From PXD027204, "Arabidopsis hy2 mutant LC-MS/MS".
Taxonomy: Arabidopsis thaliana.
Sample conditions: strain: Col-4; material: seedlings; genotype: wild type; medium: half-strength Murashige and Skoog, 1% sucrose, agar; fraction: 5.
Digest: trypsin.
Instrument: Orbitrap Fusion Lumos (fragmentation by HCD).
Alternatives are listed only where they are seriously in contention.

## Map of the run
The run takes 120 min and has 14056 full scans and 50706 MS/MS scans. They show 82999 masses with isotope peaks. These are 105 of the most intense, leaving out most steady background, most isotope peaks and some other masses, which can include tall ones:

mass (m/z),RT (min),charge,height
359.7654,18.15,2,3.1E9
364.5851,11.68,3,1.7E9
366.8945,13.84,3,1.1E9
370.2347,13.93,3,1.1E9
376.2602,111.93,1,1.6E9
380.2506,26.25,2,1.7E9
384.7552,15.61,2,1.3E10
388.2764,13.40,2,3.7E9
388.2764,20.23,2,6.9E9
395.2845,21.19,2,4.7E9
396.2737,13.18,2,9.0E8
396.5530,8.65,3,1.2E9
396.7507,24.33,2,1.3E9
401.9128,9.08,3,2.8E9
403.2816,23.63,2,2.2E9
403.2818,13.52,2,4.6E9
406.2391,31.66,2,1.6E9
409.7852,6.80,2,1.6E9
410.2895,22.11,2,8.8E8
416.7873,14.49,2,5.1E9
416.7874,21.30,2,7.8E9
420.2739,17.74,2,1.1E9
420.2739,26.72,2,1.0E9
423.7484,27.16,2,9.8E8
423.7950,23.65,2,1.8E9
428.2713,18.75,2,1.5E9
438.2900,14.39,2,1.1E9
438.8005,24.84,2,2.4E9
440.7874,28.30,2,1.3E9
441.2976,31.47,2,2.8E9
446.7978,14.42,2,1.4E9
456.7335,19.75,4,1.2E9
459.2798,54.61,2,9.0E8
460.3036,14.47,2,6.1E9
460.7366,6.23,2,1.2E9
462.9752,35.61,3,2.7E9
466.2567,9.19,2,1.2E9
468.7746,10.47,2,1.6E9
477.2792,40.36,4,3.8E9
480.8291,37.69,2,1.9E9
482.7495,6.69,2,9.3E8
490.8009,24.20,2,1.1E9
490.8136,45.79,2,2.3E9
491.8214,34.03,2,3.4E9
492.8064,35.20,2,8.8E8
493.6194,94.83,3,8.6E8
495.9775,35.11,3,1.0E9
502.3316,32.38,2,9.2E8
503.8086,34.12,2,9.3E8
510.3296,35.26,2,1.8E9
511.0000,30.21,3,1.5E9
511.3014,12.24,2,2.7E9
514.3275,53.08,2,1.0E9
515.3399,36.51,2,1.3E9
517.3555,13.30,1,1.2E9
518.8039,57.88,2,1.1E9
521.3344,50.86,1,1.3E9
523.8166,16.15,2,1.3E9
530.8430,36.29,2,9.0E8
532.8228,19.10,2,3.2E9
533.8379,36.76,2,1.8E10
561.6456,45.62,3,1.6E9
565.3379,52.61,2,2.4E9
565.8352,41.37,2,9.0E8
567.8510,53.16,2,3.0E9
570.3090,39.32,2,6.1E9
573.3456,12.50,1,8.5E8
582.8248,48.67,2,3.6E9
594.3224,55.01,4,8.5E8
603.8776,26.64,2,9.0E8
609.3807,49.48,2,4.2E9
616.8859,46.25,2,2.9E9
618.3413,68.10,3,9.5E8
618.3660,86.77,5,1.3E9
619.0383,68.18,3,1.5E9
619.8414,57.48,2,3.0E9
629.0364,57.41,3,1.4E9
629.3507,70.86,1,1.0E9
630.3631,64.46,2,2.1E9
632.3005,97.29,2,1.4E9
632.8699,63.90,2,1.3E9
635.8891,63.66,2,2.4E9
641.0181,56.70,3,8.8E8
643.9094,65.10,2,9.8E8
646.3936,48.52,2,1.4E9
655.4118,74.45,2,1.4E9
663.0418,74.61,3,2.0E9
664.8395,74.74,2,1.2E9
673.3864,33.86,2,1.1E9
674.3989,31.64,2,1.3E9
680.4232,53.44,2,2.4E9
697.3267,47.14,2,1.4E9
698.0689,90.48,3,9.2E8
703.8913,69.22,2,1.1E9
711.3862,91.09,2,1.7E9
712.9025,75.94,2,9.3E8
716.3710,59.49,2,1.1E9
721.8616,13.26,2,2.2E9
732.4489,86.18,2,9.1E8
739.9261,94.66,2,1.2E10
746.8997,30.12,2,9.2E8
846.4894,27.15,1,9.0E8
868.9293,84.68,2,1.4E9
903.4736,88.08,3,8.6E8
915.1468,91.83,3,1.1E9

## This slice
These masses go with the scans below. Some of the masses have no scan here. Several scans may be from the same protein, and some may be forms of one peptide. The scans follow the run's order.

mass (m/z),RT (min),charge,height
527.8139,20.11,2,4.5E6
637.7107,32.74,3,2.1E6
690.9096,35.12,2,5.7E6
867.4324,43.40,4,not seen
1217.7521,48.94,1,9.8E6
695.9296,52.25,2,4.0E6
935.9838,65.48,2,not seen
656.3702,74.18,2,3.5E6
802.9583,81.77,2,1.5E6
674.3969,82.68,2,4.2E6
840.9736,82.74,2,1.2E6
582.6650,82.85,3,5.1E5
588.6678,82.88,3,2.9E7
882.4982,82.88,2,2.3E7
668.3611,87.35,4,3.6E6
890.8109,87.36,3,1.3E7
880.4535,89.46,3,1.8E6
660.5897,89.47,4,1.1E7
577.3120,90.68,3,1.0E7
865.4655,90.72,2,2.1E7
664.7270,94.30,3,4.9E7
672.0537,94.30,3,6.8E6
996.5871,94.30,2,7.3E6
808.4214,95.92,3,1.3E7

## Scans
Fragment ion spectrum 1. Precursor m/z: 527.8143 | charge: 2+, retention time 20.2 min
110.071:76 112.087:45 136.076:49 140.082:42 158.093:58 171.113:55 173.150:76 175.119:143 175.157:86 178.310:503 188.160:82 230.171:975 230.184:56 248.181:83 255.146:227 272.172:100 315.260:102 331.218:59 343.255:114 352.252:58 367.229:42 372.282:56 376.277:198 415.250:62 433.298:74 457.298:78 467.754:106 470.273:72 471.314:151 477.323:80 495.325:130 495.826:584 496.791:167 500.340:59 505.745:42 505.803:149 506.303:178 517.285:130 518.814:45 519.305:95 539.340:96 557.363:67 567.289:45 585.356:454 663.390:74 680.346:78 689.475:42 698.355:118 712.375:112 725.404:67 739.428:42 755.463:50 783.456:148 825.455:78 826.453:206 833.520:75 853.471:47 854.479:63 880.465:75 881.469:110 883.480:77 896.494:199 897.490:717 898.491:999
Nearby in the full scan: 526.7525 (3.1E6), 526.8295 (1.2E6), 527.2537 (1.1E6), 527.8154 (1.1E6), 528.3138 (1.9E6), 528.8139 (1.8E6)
Top hit: [TMT6plex]-LQNPTPR
Assignment confidence: very likely
Not ruled out: n/a
Fragment ions:
230.171,tag ion
585.356,b3
255.146,y2-NH3
471.314,b2
783.456,b5
175.119,y1
343.255,b1
712.375,y6
315.260,a1
272.172,y2
519.305,precursor-NH3^2
470.273,y4
557.363,a3
158.093,y1-NH3
755.463,a5
567.289,y5-NH3
112.087,immonium R-NH3
518.814,precursor-H2O^2

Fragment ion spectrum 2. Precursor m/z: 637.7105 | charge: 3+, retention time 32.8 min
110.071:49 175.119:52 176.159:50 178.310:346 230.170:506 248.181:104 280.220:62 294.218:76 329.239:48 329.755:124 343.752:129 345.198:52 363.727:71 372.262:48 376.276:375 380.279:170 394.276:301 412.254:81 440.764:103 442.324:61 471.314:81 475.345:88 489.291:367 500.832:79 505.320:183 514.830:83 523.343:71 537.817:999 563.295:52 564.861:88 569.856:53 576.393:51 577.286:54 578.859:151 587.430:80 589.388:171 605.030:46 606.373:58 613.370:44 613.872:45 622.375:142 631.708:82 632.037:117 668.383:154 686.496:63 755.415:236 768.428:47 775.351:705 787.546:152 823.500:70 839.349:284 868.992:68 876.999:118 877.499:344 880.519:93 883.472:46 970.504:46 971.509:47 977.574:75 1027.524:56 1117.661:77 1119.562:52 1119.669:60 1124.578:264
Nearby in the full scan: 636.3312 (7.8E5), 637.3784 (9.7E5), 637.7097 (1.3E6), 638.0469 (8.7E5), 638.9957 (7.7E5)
Top hit: [TMT6plex]-K[TMT6plex]VTPGSQSYEK[TMT6plex]
Assignment confidence: near certain
Not ruled out: n/a
Fragment ions:
230.170,tag ion
376.276,y1
394.276,b3^2
1124.578,y8
755.415,y4
505.320,y2
668.383,y3
787.546,b3
578.859,b7^2
622.375,b8^2
343.752,b2^2
632.037,precursor-NH3^3
514.830,b6^2
631.708,precursor-H2O^3
471.314,b5^2
587.430,b1
294.218,b1^2
686.496,b2
1027.524,y7
569.856,b7-H2O^2
971.509,y6 13C
768.428,b10^2
883.472,y5
970.504,y6
613.872,b8-H2O^2 13C
613.370,b8-H2O^2
Likely interfering peptide: [TMT6plex]-DMTM[Oxidation]DPPGPHNVK[TMT6plex]/3 at m/z 638.33, with y2 475.345, b3 577.286, y3 589.388, y5 823.500, b5 839.349, y6 880.519, y7 977.574

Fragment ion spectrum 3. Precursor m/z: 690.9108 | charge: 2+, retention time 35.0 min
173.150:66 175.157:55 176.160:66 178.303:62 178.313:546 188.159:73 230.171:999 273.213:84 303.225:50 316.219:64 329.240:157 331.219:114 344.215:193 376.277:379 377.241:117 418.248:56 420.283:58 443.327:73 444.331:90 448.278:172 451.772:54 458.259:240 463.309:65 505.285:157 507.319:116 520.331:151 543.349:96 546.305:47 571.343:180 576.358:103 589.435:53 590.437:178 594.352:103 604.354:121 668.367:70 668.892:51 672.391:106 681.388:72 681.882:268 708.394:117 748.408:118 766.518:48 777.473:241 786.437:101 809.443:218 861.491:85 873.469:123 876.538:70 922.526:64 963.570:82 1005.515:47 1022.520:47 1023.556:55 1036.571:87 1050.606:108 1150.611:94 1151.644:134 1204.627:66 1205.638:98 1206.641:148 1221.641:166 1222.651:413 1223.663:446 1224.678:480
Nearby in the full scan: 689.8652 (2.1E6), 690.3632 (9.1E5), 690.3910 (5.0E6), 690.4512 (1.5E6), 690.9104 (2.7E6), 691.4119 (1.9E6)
Top hit: [TMT6plex]-TSSVSGLGSK[TMT6plex]
Assignment confidence: near certain
Not ruled out: n/a
Fragment ions:
230.171,tag ion
376.277,y1
777.473,y6
505.285,b3
520.331,y3
604.354,b4
748.408,b6
331.219,b1
1050.606,y9
576.358,a4
861.491,b7
963.570,y8
876.538,y7
463.309,y2
418.248,b2
303.225,a1
Likely interfering peptide: [TMT6plex]-NNLTNSMK[TMT6plex]/2 at m/z 690.39, with b2 458.259, y2 507.319, b3 571.343, y3 594.352, b4 672.391, y4 708.394, b5 786.437, y5 809.443, b6 873.469, y6 922.526, y7 1036.571

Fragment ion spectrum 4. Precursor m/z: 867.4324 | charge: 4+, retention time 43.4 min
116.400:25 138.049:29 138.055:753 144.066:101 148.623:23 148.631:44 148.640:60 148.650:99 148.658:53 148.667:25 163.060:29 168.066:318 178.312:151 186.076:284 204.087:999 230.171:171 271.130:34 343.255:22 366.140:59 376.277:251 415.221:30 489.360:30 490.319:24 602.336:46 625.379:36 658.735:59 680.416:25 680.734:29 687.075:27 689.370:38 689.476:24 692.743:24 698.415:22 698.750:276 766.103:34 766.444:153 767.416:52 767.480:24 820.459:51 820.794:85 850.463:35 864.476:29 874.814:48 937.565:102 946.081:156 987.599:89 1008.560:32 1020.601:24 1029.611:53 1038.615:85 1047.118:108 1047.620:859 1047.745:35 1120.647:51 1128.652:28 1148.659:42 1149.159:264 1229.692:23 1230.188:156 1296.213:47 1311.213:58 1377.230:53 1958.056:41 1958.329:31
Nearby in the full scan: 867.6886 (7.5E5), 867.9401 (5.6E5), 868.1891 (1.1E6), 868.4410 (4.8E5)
Top hit: not identified

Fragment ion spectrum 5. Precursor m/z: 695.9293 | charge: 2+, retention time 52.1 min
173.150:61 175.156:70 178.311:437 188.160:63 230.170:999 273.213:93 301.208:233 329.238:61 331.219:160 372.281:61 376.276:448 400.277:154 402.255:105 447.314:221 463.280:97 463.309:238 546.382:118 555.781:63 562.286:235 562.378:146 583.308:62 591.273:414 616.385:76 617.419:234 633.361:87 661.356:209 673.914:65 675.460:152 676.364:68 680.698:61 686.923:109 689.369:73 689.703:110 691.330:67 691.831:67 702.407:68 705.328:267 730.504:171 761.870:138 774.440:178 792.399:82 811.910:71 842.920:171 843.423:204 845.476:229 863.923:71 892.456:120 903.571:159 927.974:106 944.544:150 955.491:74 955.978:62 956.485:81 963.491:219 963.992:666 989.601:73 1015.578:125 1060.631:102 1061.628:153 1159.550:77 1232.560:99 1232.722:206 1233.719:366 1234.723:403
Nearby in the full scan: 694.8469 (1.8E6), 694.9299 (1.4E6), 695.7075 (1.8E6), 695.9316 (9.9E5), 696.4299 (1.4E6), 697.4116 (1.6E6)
Top hit: [TMT6plex]-TAC[Carbamidomethyl]VIAVAK[TMT6plex]
Assignment confidence: near certain
Not ruled out: n/a
Fragment ions:
230.170,tag ion
376.276,y1
562.286,b3
617.419,y4
845.476,b6
447.314,y2
661.356,b4
774.440,b5
730.504,y5
331.219,b1
944.544,b7
1015.578,b8
546.382,y3
686.923,precursor-H2O^2
402.255,b2
1060.631,y8
633.361,a4
989.601,y7

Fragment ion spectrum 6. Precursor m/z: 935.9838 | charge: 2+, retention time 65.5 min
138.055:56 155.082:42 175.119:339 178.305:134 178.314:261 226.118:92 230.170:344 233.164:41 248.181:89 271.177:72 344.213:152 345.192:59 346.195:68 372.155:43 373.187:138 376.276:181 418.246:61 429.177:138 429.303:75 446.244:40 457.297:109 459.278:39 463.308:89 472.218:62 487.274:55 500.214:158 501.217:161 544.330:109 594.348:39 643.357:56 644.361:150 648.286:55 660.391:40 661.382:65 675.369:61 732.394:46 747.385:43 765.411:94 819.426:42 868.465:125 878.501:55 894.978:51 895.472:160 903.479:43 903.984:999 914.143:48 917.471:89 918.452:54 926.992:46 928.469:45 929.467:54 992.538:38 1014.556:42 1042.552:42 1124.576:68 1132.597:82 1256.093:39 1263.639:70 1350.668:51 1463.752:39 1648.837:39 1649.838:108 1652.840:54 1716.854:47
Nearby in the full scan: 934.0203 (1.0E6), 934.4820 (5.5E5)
Top hit: [TMT6plex]-NLSMGM[Oxidation]NLGNMSK[TMT6plex]
Assignment confidence: near certain
Not ruled out: n/a
Fragment ions:
903.984,precursor-CH4SO^2
230.170,tag ion
376.276,y1
344.213,b1
544.330,b3
457.297,b2
765.411,y5
463.308,y2
1132.597,y9-CH4SO
429.303,a2
1263.639,y10-CH4SO
675.369,b4
878.501,y6
929.467,b7-CH4SO
1350.668,y11-CH4SO
732.394,b5
1042.552,b8-CH4SO
594.348,y3
1463.752,y12-CH4SO
992.538,y7

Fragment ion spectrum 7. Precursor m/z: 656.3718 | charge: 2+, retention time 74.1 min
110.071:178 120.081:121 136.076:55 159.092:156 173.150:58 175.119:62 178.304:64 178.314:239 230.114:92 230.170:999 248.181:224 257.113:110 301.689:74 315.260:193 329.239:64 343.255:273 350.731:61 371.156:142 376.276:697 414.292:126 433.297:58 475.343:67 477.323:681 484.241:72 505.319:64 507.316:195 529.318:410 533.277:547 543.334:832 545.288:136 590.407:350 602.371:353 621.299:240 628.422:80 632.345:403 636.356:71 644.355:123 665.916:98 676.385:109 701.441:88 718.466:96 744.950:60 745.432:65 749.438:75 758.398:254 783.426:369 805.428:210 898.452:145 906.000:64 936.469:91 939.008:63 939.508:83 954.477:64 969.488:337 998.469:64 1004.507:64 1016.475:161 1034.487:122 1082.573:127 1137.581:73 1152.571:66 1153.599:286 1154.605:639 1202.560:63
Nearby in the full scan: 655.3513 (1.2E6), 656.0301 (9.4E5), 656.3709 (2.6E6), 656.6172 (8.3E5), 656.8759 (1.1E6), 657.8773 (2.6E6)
Top hit: [TMT6plex]-IADFEMK[TMT6plex]
Assignment confidence: near certain
Not ruled out: n/a
Fragment ions:
230.170,tag ion
376.276,y1
529.318,b3
783.426,y4
969.488,y6
343.255,b1
805.428,b5
507.316,y2
315.260,a1
898.452,y5
414.292,b2
120.081,immonium F
676.385,b4
936.469,b6
636.356,y3

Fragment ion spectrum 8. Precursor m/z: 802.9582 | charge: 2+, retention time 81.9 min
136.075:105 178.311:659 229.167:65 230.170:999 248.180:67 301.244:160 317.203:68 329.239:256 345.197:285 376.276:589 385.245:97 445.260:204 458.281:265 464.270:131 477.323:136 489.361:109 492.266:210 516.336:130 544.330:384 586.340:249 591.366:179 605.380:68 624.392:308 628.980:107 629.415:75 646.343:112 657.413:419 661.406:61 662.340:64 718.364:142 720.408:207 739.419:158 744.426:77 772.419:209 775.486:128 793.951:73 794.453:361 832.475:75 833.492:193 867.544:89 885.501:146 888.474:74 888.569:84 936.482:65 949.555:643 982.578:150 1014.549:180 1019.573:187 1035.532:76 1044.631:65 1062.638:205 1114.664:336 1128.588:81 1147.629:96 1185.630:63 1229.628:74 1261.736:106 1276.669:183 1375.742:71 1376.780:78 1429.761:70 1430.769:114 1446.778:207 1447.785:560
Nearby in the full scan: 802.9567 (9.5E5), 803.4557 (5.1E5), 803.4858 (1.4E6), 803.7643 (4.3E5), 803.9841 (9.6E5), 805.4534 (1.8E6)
Top hit: [TMT6plex]-VEQWIENTK[TMT6plex]
Assignment confidence: near certain
Not ruled out: n/a
Fragment ions:
230.170,tag ion
376.276,y1
458.281,b2
329.239,b1
586.340,b3
772.419,b4
720.408,y4
833.492,y5
1019.573,y6
1276.669,y8
1014.549,b6
591.366,y3
301.244,a1
885.501,b5
477.323,y2
1147.629,y7
1128.588,b7
744.426,a4
1229.628,b8
793.951,precursor-H2O^2

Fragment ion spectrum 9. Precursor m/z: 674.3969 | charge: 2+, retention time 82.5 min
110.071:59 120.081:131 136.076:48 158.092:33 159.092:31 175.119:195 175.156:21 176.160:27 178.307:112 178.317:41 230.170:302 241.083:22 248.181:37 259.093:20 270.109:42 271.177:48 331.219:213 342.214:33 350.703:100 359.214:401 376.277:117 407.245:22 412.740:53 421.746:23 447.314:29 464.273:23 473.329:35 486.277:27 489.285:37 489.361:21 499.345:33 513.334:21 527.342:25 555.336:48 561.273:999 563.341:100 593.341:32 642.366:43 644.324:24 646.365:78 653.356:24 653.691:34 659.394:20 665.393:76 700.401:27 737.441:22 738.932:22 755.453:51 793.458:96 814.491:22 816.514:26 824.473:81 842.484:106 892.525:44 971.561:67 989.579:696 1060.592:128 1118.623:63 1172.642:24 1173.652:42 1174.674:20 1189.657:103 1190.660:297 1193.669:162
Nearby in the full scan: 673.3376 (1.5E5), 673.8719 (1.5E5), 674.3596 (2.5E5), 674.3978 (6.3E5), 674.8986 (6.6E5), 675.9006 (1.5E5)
Top hit: [TMT6plex]-EPVSLSFALR
Assignment confidence: near certain
Not ruled out: n/a
Fragment ions:
989.579,y9
359.214,b1
230.170,tag ion
331.219,a1
175.119,y1
120.081,immonium F
1060.592,b8
842.484,b6
793.458,y7
824.473,b6-H2O
665.393,precursor-H2O^2
971.561,y9-H2O
755.453,b5
271.177,y2-NH3
555.336,b3
892.525,y8
642.366,b4
489.285,y4-NH3
158.092,y1-NH3
342.214,y3-NH3
593.341,y5
527.342,a3
814.491,a6
737.441,b5-H2O

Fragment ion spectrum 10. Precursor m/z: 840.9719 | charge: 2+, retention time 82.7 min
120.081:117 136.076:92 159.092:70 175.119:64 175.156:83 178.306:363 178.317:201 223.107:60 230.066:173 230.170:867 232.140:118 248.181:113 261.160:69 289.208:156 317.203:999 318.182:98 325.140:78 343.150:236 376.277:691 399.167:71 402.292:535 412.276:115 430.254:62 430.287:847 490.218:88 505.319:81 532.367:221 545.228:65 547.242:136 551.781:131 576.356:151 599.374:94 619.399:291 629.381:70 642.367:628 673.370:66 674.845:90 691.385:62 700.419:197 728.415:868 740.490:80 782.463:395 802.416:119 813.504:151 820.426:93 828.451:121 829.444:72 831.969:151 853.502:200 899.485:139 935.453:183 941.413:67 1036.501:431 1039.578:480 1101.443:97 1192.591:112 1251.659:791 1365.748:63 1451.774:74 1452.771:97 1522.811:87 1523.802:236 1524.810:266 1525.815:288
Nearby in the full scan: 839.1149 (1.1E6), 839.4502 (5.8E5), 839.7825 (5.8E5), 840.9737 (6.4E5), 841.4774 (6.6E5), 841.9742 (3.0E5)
Top hit: [TMT6plex]-SIPDWAYSGVK[TMT6plex]
Assignment confidence: near certain
Not ruled out: n/a
Fragment ions:
317.203,b1
230.170,tag ion
430.287,b2
1251.659,y9
376.277,y1
642.367,b4
402.292,a2
1039.578,y7
782.463,y5
619.399,y4
532.367,y3
853.502,y6
289.208,a1
831.969,precursor-H2O^2
899.485,b6
828.451,b5
412.276,b2-H2O
136.076,immonium Y
399.167,internal-PDW
159.092,immonium W

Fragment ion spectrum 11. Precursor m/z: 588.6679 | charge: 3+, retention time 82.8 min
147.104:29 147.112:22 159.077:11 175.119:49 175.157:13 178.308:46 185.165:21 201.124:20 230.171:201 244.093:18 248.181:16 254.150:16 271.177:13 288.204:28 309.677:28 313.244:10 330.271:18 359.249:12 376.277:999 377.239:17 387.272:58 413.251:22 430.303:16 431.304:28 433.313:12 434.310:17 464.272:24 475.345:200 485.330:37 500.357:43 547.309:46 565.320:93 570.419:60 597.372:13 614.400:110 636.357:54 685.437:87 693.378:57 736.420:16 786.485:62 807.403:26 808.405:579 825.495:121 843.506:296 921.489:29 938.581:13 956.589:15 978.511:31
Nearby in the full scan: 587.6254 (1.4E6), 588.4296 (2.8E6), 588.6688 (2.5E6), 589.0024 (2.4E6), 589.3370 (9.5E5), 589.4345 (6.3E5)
Top hit: [TMT6plex]-FSTAGDIGTANIVLR
Assignment confidence: near certain
Not ruled out: n/a
Fragment ions:
808.405,b6
843.506,y8
230.171,tag ion
825.495,y8-H2O
614.400,y5
565.320,b3
685.437,y6
786.485,y7
387.272,y3
693.378,b5
636.357,b4
175.119,y1
547.309,b3-H2O
500.357,y4
978.511,b8
921.489,b7
288.204,y2
464.272,b2
413.251,y8-H2O^2
244.093,internal-AGD
377.239,b1
956.589,y9
938.581,y9-H2O
271.177,y2-NH3
597.372,y5-NH3
159.077,internal-GT

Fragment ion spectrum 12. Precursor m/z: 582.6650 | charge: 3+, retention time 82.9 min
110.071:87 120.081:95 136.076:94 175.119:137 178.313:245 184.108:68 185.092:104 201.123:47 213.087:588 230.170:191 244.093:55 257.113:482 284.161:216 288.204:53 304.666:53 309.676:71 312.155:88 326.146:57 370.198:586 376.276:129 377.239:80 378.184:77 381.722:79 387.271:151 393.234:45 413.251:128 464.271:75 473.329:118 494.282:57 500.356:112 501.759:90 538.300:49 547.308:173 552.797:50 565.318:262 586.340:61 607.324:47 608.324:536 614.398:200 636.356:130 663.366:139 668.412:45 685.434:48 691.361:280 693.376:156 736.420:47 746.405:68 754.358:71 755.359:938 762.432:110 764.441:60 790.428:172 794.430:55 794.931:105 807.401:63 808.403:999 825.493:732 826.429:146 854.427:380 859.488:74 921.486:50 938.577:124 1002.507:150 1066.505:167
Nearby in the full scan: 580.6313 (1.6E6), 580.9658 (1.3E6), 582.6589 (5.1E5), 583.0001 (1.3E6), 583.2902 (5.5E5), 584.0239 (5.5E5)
Against scan 11, the neutral mass is about 18.01 Da lighter. Shared peaks include scan 11's b6, b7, y1, y2, y3, y4, y5 and y6. Moved by the same mass: that scan's y8 to 825.493, y9 to 938.577.
Top hit: [TMT6plex]-FSTAGDIGT[Dehydrated]ANIVLR
Assignment confidence: very likely
Not ruled out: n/a
Fragment ions:
808.403,b6
825.493,y8
565.318,b3
614.398,y5
230.170,tag ion
547.308,b3-H2O
693.376,b5
387.271,y3
175.119,y1
636.356,b4
413.251,y8^2
938.577,y9
500.356,y4
120.081,immonium F
377.239,b1
464.271,b2
326.146,internal-GT[Dehydrated]AN
244.093,internal-AGD
288.204,y2
921.486,b7
685.434,y6
668.412,y6-NH3

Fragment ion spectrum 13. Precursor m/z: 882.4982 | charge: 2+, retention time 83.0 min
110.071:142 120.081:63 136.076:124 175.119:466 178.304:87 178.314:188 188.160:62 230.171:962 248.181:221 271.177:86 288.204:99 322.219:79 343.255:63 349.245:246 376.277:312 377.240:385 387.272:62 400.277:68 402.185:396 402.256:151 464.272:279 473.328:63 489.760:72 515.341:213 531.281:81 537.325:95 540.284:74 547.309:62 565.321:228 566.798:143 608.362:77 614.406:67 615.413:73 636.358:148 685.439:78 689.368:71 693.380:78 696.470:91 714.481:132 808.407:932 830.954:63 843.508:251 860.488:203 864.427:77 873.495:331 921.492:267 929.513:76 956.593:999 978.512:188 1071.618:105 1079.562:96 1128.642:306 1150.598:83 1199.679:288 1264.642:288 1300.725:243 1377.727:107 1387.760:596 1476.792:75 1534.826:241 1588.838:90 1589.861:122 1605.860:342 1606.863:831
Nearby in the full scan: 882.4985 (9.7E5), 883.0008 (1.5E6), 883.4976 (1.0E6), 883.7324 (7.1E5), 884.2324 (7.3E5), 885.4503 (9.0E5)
Same neutral mass as scan 11, in a different charge state and at about the same time. The peaks in common include that scan's b8, y1, y2, y3, y5, y6, y8 and y9.
Top hit: [TMT6plex]-FSTAGDIGTANIVLR
Assignment confidence: near certain
Not ruled out: n/a
Fragment ions:
956.593,y9
230.171,tag ion
808.407,b6
1387.760,y14
175.119,y1
377.240,b1
873.495,precursor-H2O^2
1128.642,y11
1199.679,y12
1264.642,b11
464.272,b2
921.492,b7
843.508,y8
349.245,a1
1300.725,y13
565.321,b3
978.512,b8
636.358,b4
1377.727,b12
1071.618,y10
288.204,y2
1079.562,b9
537.325,a3
271.177,y2-NH3
1150.598,b10
693.380,b5
685.439,y6
608.362,a4
1476.792,b13
614.406,y5
120.081,immonium F
387.272,y3
547.309,b3-H2O

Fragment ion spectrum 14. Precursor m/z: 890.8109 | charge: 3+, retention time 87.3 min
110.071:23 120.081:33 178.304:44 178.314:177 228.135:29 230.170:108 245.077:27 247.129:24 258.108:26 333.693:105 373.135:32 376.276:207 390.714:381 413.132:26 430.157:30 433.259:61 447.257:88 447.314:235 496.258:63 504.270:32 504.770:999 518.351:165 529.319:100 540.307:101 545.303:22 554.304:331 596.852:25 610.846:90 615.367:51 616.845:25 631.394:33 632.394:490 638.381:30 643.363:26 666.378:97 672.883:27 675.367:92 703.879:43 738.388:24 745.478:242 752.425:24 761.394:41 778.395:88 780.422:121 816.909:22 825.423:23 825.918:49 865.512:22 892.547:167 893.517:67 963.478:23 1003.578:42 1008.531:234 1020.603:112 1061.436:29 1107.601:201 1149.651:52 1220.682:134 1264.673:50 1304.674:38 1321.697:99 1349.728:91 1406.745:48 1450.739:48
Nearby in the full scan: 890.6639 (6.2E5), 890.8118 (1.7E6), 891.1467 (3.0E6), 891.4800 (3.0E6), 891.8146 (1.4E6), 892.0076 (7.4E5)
Top hit: [TMT6plex]-LGEHNIDVLEGN[Deamidated]EQFINAAK[TMT6plex]
Assignment confidence: near certain
Not ruled out: n/a
Fragment ions:
504.770,b7^2
632.394,y4
390.714,b5^2
554.304,b8^2
745.478,y5
447.314,y2
1008.531,b7
376.276,y1
1107.601,b8
892.547,y6
518.351,y3
1220.682,b9
780.422,b5
1020.603,y7
230.170,tag ion
333.693,b4^2
529.319,b3
1321.697,y10
666.378,b4
675.367,b10^2
1349.728,b10
610.846,b9^2
447.257,b6^2
496.258,b7-NH3^2
1149.651,y8
615.367,y4-NH3
1264.673,y9
825.918,b13^2
1406.745,b11
1450.739,y11
703.879,b11^2
1003.578,y7-NH3
761.394,b12^2
1304.674,y10-NH3
120.081,immonium F
373.135,internal-N[Deamidated]EQ
430.157,internal-GN[Deamidated]EQ
638.381,a4
228.135,internal-NI
245.077,internal-N[Deamidated]E
258.108,internal-EQ
752.425,a5
110.071,immonium H
963.478,b15^2
816.909,b13-H2O^2
545.303,b8-H2O^2

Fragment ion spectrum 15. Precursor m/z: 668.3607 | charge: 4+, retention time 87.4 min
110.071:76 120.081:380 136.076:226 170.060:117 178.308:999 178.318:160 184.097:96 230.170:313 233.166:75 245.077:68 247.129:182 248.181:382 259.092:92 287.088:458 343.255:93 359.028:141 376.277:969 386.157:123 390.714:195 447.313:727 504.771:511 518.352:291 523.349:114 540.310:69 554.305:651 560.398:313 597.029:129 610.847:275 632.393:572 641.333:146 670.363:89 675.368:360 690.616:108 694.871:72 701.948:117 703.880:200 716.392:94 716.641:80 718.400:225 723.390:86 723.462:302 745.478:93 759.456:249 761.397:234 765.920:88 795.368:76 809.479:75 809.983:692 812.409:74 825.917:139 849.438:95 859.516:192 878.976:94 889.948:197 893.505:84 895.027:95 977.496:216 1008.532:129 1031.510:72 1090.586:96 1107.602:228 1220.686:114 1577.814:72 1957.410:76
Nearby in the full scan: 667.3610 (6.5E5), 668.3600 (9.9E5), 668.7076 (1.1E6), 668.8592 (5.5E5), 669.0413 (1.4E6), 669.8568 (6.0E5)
Same neutral mass as scan 14, in a different charge state and at about the same time. The peaks in common include that scan's b11^2, b12^2, b13^2, y1, y2, y3, y4 and y5.
Top hit: [TMT6plex]-LGEHNIDVLEGN[Deamidated]EQFINAAK[TMT6plex]
Assignment confidence: near certain
Not ruled out: n/a
Fragment ions:
376.277,y1
447.313,y2
554.305,b8^2
632.393,y4
504.771,b7^2
120.081,immonium F
675.368,b10^2
230.170,tag ion
518.352,y3
610.847,b9^2
761.397,b12^2
1107.602,b8
703.880,b11^2
889.948,b14^2
390.714,b5^2
825.917,b13^2
1008.532,b7
1220.686,b9
343.255,b1
745.478,y5
893.505,b6
110.071,immonium H
694.871,b11-H2O^2
245.077,internal-N[Deamidated]E

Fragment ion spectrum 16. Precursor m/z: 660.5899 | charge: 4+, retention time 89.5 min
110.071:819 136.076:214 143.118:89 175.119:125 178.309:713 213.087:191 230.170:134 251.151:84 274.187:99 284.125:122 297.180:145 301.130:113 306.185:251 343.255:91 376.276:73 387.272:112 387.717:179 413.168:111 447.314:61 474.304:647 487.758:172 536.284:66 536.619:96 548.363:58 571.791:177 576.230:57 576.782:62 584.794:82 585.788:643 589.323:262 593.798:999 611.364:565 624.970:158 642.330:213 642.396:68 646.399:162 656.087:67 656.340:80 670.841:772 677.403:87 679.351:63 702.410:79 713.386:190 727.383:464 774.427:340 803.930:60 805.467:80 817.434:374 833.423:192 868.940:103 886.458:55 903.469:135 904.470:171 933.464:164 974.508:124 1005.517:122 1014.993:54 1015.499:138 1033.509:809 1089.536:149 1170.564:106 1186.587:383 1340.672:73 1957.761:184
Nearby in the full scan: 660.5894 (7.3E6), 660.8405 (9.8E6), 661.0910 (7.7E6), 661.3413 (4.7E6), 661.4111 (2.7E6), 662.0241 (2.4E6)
Top hit: [TMT6plex]-LMDIDSEHLGIPDAEYHSIVR
Assignment confidence: near certain
Not ruled out: n/a
Fragment ions:
593.798,y10^2
110.071,immonium H
1033.509,b7
670.841,b10^2
474.304,y4
585.788,b8^2
611.364,y5
727.383,b11^2
1186.587,y10
817.434,b5
774.427,y6
589.323,b3
306.185,y5^2
136.076,immonium Y
642.330,b9^2
833.423,b13^2
213.087,internal-PD
387.717,y6^2
487.758,y8^2
904.470,b6
933.464,b15^2
1089.536,y9
297.180,y5-H2O^2
1015.499,b7-H2O
903.469,y7
230.170,tag ion
175.119,y1
974.508,y8
1005.517,a7
284.125,internal-PDA
301.130,internal-YH
387.272,y3
413.168,internal-PDAE
1170.564,b8
868.940,b14^2
274.187,y2
536.619,y14^3 13C
343.255,b1
251.151,internal-HL
584.794,y10-H2O^2
656.340,precursor-NH3^4
702.410,b4
1340.672,b10
656.087,precursor-H2O^4
536.284,y14^3
576.782,b8-H2O^2
576.230,internal-PDAEY
886.458,b6-H2O
1014.993,b16^2

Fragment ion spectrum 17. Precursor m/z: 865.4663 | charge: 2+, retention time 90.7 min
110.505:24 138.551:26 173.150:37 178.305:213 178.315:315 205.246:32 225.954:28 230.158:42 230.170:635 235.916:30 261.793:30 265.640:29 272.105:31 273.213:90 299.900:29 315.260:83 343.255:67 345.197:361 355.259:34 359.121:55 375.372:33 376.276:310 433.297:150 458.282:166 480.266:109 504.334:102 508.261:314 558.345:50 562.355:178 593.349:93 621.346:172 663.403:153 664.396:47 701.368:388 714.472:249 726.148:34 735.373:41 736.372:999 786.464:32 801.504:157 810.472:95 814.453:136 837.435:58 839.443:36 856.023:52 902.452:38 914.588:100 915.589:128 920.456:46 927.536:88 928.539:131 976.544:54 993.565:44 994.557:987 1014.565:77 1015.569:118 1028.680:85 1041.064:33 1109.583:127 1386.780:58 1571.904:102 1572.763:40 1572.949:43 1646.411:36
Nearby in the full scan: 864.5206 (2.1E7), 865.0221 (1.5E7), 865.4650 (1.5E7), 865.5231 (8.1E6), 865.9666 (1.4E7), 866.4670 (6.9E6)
Top hit: [TMT6plex]-DYIDPSFTWK[TMT6plex]
Assignment confidence: near certain
Not ruled out: n/a
Fragment ions:
736.372,b4
994.557,y6
230.170,tag ion
345.197,b1
508.261,b2
376.276,y1
562.355,y2
621.346,b3
663.403,y3
1109.583,y7
480.266,a2
810.472,y4
593.349,a3
976.544,y6-H2O
920.456,b6
902.452,b6-H2O
Likely interfering peptide: [TMT6plex]-LDQDILSPLAGK[TMT6plex]/2 at m/z 864.52, with y2 433.297, b2 458.282, y3 504.334, b4 701.368, y5 714.472, y6 801.504, b5 814.453, y7 914.588, b6 927.536, b7 1014.565

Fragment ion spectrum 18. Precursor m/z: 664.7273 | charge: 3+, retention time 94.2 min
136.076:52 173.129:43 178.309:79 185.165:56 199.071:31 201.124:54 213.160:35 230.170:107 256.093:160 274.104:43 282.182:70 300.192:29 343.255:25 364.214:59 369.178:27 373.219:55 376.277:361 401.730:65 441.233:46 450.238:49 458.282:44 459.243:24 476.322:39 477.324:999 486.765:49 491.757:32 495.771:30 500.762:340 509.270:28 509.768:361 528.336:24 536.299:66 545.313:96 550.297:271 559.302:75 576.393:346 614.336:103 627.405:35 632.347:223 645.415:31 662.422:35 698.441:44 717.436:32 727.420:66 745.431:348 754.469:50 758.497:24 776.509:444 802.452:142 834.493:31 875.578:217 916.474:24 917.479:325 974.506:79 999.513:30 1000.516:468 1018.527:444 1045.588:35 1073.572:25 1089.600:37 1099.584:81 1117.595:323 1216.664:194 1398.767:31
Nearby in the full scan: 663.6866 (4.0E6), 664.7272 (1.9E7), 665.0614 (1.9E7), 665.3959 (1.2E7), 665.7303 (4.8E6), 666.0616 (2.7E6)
Top hit: [TMT6plex]-DLSSIGDTVVISVTK[TMT6plex]
Assignment confidence: near certain
Not ruled out: n/a
Fragment ions:
477.324,y2
1000.516,b8-H2O
1018.527,b8
776.509,y5
376.277,y1
745.431,b5
576.393,y3
917.479,b7
1117.595,b9
632.347,b4
875.578,y6
1216.664,b10
256.093,internal-GDT-H2O
802.452,b6
230.170,tag ion
614.336,b4-H2O
545.313,b3
1099.584,b9-H2O
282.182,internal-TVV-H2O
727.420,b5-H2O
185.165,internal-VI-CO
201.124,internal-LS
458.282,b2
173.129,internal-LS-CO
274.104,internal-GDT
1089.600,a9
213.160,internal-VI
717.436,a5
645.415,y4-H2O
1398.767,b12-H2O
300.192,internal-TVV
758.497,y5-H2O

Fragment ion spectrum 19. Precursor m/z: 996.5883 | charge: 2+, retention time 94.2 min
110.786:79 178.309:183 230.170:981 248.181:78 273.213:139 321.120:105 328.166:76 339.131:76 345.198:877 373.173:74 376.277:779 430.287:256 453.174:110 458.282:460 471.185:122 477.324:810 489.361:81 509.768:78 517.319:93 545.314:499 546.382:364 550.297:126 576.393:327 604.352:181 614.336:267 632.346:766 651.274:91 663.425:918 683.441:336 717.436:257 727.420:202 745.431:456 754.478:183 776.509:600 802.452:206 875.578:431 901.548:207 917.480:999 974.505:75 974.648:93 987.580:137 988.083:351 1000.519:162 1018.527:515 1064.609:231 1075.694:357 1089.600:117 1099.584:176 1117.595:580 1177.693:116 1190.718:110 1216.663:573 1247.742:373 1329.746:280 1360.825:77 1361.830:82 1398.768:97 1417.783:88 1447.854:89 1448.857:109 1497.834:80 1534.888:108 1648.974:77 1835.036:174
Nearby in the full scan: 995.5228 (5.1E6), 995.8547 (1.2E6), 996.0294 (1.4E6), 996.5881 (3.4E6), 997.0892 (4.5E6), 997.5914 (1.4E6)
The same neutral mass as scan 18, in a different charge state and at about the same time. Recurring here: that scan's b8, b9, b10, y1, y2, y3, y5 and y6.
Top hit: [TMT6plex]-DLSSIGDTVVISVTK[TMT6plex]
Assignment confidence: near certain
Not ruled out: n/a
Fragment ions:
917.480,b7
230.170,tag ion
663.425,y4
345.198,b1
477.324,y2
376.277,y1
632.346,b4
776.509,y5
1117.595,b9
1216.663,b10
1018.527,b8
545.314,b3
458.282,b2
745.431,b5
875.578,y6
1247.742,y10
1075.694,y8
988.083,precursor-NH3^2
576.393,y3
1329.746,b11
614.336,b4-H2O
717.436,a5
430.287,a2
802.452,b6
727.420,b5-H2O
604.352,a4
1099.584,b9-H2O
1000.519,b8-H2O
987.580,precursor-H2O^2
1089.600,a9
1190.718,y9
1448.857,y12 13C
1534.888,y13
1398.768,b12-H2O
517.319,a3
974.648,y7
1447.854,y12
1361.830,y11 13C
1497.834,b13-H2O
1360.825,y11
373.173,internal-SIGD

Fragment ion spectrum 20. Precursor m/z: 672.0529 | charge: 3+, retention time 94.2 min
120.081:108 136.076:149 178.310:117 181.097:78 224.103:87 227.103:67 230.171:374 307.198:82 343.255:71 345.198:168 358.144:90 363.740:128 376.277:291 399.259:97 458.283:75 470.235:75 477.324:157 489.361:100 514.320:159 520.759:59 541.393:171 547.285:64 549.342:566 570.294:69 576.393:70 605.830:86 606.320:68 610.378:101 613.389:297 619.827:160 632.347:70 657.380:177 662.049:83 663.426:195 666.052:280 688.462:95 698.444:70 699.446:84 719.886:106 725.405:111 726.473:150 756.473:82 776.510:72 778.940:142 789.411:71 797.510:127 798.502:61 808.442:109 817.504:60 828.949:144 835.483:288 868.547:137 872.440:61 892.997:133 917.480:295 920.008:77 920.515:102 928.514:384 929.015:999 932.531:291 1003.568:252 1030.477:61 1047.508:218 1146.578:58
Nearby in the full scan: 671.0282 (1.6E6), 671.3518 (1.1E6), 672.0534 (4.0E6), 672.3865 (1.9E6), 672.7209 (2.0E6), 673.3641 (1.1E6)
Top hit: none found

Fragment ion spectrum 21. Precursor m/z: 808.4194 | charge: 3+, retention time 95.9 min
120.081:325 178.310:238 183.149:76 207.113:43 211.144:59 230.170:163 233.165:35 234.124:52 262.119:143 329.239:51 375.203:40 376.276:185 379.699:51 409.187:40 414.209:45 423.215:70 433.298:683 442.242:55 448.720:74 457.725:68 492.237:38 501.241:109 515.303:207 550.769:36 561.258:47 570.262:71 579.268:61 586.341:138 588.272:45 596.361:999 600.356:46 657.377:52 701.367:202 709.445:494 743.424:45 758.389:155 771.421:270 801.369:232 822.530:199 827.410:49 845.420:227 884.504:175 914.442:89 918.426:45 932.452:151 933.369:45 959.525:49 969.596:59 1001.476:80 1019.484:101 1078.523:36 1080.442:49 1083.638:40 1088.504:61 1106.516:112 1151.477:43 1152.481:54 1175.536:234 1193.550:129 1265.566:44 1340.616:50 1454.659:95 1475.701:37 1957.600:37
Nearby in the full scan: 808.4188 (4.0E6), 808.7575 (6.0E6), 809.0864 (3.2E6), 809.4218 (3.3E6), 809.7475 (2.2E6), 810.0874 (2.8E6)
Top hit: [TMT6plex]-VADAN[Deamidated]GSSSSSFNFLIYGK[TMT6plex]
Assignment confidence: near certain
Not ruled out: n/a
Fragment ions:
596.361,y3
433.298,y2
709.445,y4
120.081,immonium F
1175.536,b11-H2O
845.420,b7
515.303,b3
701.367,b5
822.530,y5
376.276,y1
230.170,tag ion
758.389,b6
932.452,b8
262.119,internal-FN
586.341,b4
1193.550,b11
1106.516,b10
1019.484,b9
1454.659,b13
914.442,b8-H2O
1001.476,b9-H2O
1088.504,b10-H2O
969.596,y6
234.124,internal-FN-CO
329.239,b1
1340.616,b12
827.410,b7-H2O
375.203,internal-NFL
409.187,internal-FNF
1083.638,y7
1078.523,a10

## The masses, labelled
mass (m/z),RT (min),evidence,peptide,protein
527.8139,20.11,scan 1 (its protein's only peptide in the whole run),[TMT6plex]-LQNPTPR,PPA5 (rests on one peptide)
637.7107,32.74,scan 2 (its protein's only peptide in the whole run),[TMT6plex]-K[TMT6plex]VTPGSQSYEK[TMT6plex],TPR5 (A0A178WG02) (rests on one peptide)
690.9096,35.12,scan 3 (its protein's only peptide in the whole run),[TMT6plex]-TSSVSGLGSK[TMT6plex],SARD4 (rests on one peptide)
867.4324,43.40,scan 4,not assigned,-
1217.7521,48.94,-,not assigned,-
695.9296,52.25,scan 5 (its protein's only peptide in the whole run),[TMT6plex]-TAC[Carbamidomethyl]VIAVAK[TMT6plex],ARC5 (rests on one peptide)
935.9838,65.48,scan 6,[TMT6plex]-NLSMGM[Oxidation]NLGNMSK[TMT6plex],PCNA2 (or a close relative)
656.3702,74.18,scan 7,[TMT6plex]-IADFEMK[TMT6plex],PCNA2 (or a close relative)
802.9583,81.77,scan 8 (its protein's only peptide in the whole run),[TMT6plex]-VEQWIENTK[TMT6plex],GSTT1 (rests on one peptide)
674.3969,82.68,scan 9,[TMT6plex]-EPVSLSFALR,PCNA2 (or a close relative)
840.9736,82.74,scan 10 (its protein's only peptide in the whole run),[TMT6plex]-SIPDWAYSGVK[TMT6plex],RER1 (rests on one peptide)
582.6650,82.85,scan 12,[TMT6plex]-FSTAGDIGT[Dehydrated]ANIVLR,PCNA2 (or a close relative)
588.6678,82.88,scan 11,[TMT6plex]-FSTAGDIGTANIVLR,PCNA2 (or a close relative)
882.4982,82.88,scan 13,[TMT6plex]-FSTAGDIGTANIVLR,PCNA2 (or a close relative)
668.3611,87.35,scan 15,[TMT6plex]-LGEHNIDVLEGN[Deamidated]EQFINAAK[TMT6plex],"Trypsin (P00761) of Sus scrofa, a contaminant"
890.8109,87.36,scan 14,[TMT6plex]-LGEHNIDVLEGN[Deamidated]EQFINAAK[TMT6plex],"Trypsin (P00761) of Sus scrofa, a contaminant"
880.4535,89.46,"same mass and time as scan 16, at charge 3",[TMT6plex]-LMDIDSEHLGIPDAEYHSIVR,PCNA2 (or a close relative)
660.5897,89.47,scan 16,[TMT6plex]-LMDIDSEHLGIPDAEYHSIVR,PCNA2 (or a close relative)
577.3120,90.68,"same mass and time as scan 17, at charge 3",[TMT6plex]-DYIDPSFTWK[TMT6plex],NRS/ER
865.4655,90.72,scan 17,[TMT6plex]-DYIDPSFTWK[TMT6plex],NRS/ER
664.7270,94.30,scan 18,[TMT6plex]-DLSSIGDTVVISVTK[TMT6plex],PCNA2 (or a close relative)
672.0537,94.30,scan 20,not assigned,-
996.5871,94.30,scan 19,[TMT6plex]-DLSSIGDTVVISVTK[TMT6plex],PCNA2 (or a close relative)
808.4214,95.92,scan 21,[TMT6plex]-VADAN[Deamidated]GSSSSSFNFLIYGK[TMT6plex],NRS/ER

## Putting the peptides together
- Scans 6, 7, 9, 11, 12, 13, 16, 18 and 19: 6 peptides of Proliferating cell nuclear antigen 2 (PCNA2, Q9ZW35). These scans cover residues 65-77, 111-138, 150-164, 169-183 and 201-210 of its 264 residues. Each could also come from a close relative.
- Scans 17 and 21: 2 peptides of Bifunctional dTDP-4-dehydrorhamnose 3,5-epimerase/dTDP-4-dehydrorhamnose reductase (NRS/ER, Q9LQ04). These scans cover residues 2-20 and 238-247 of its 301 residues.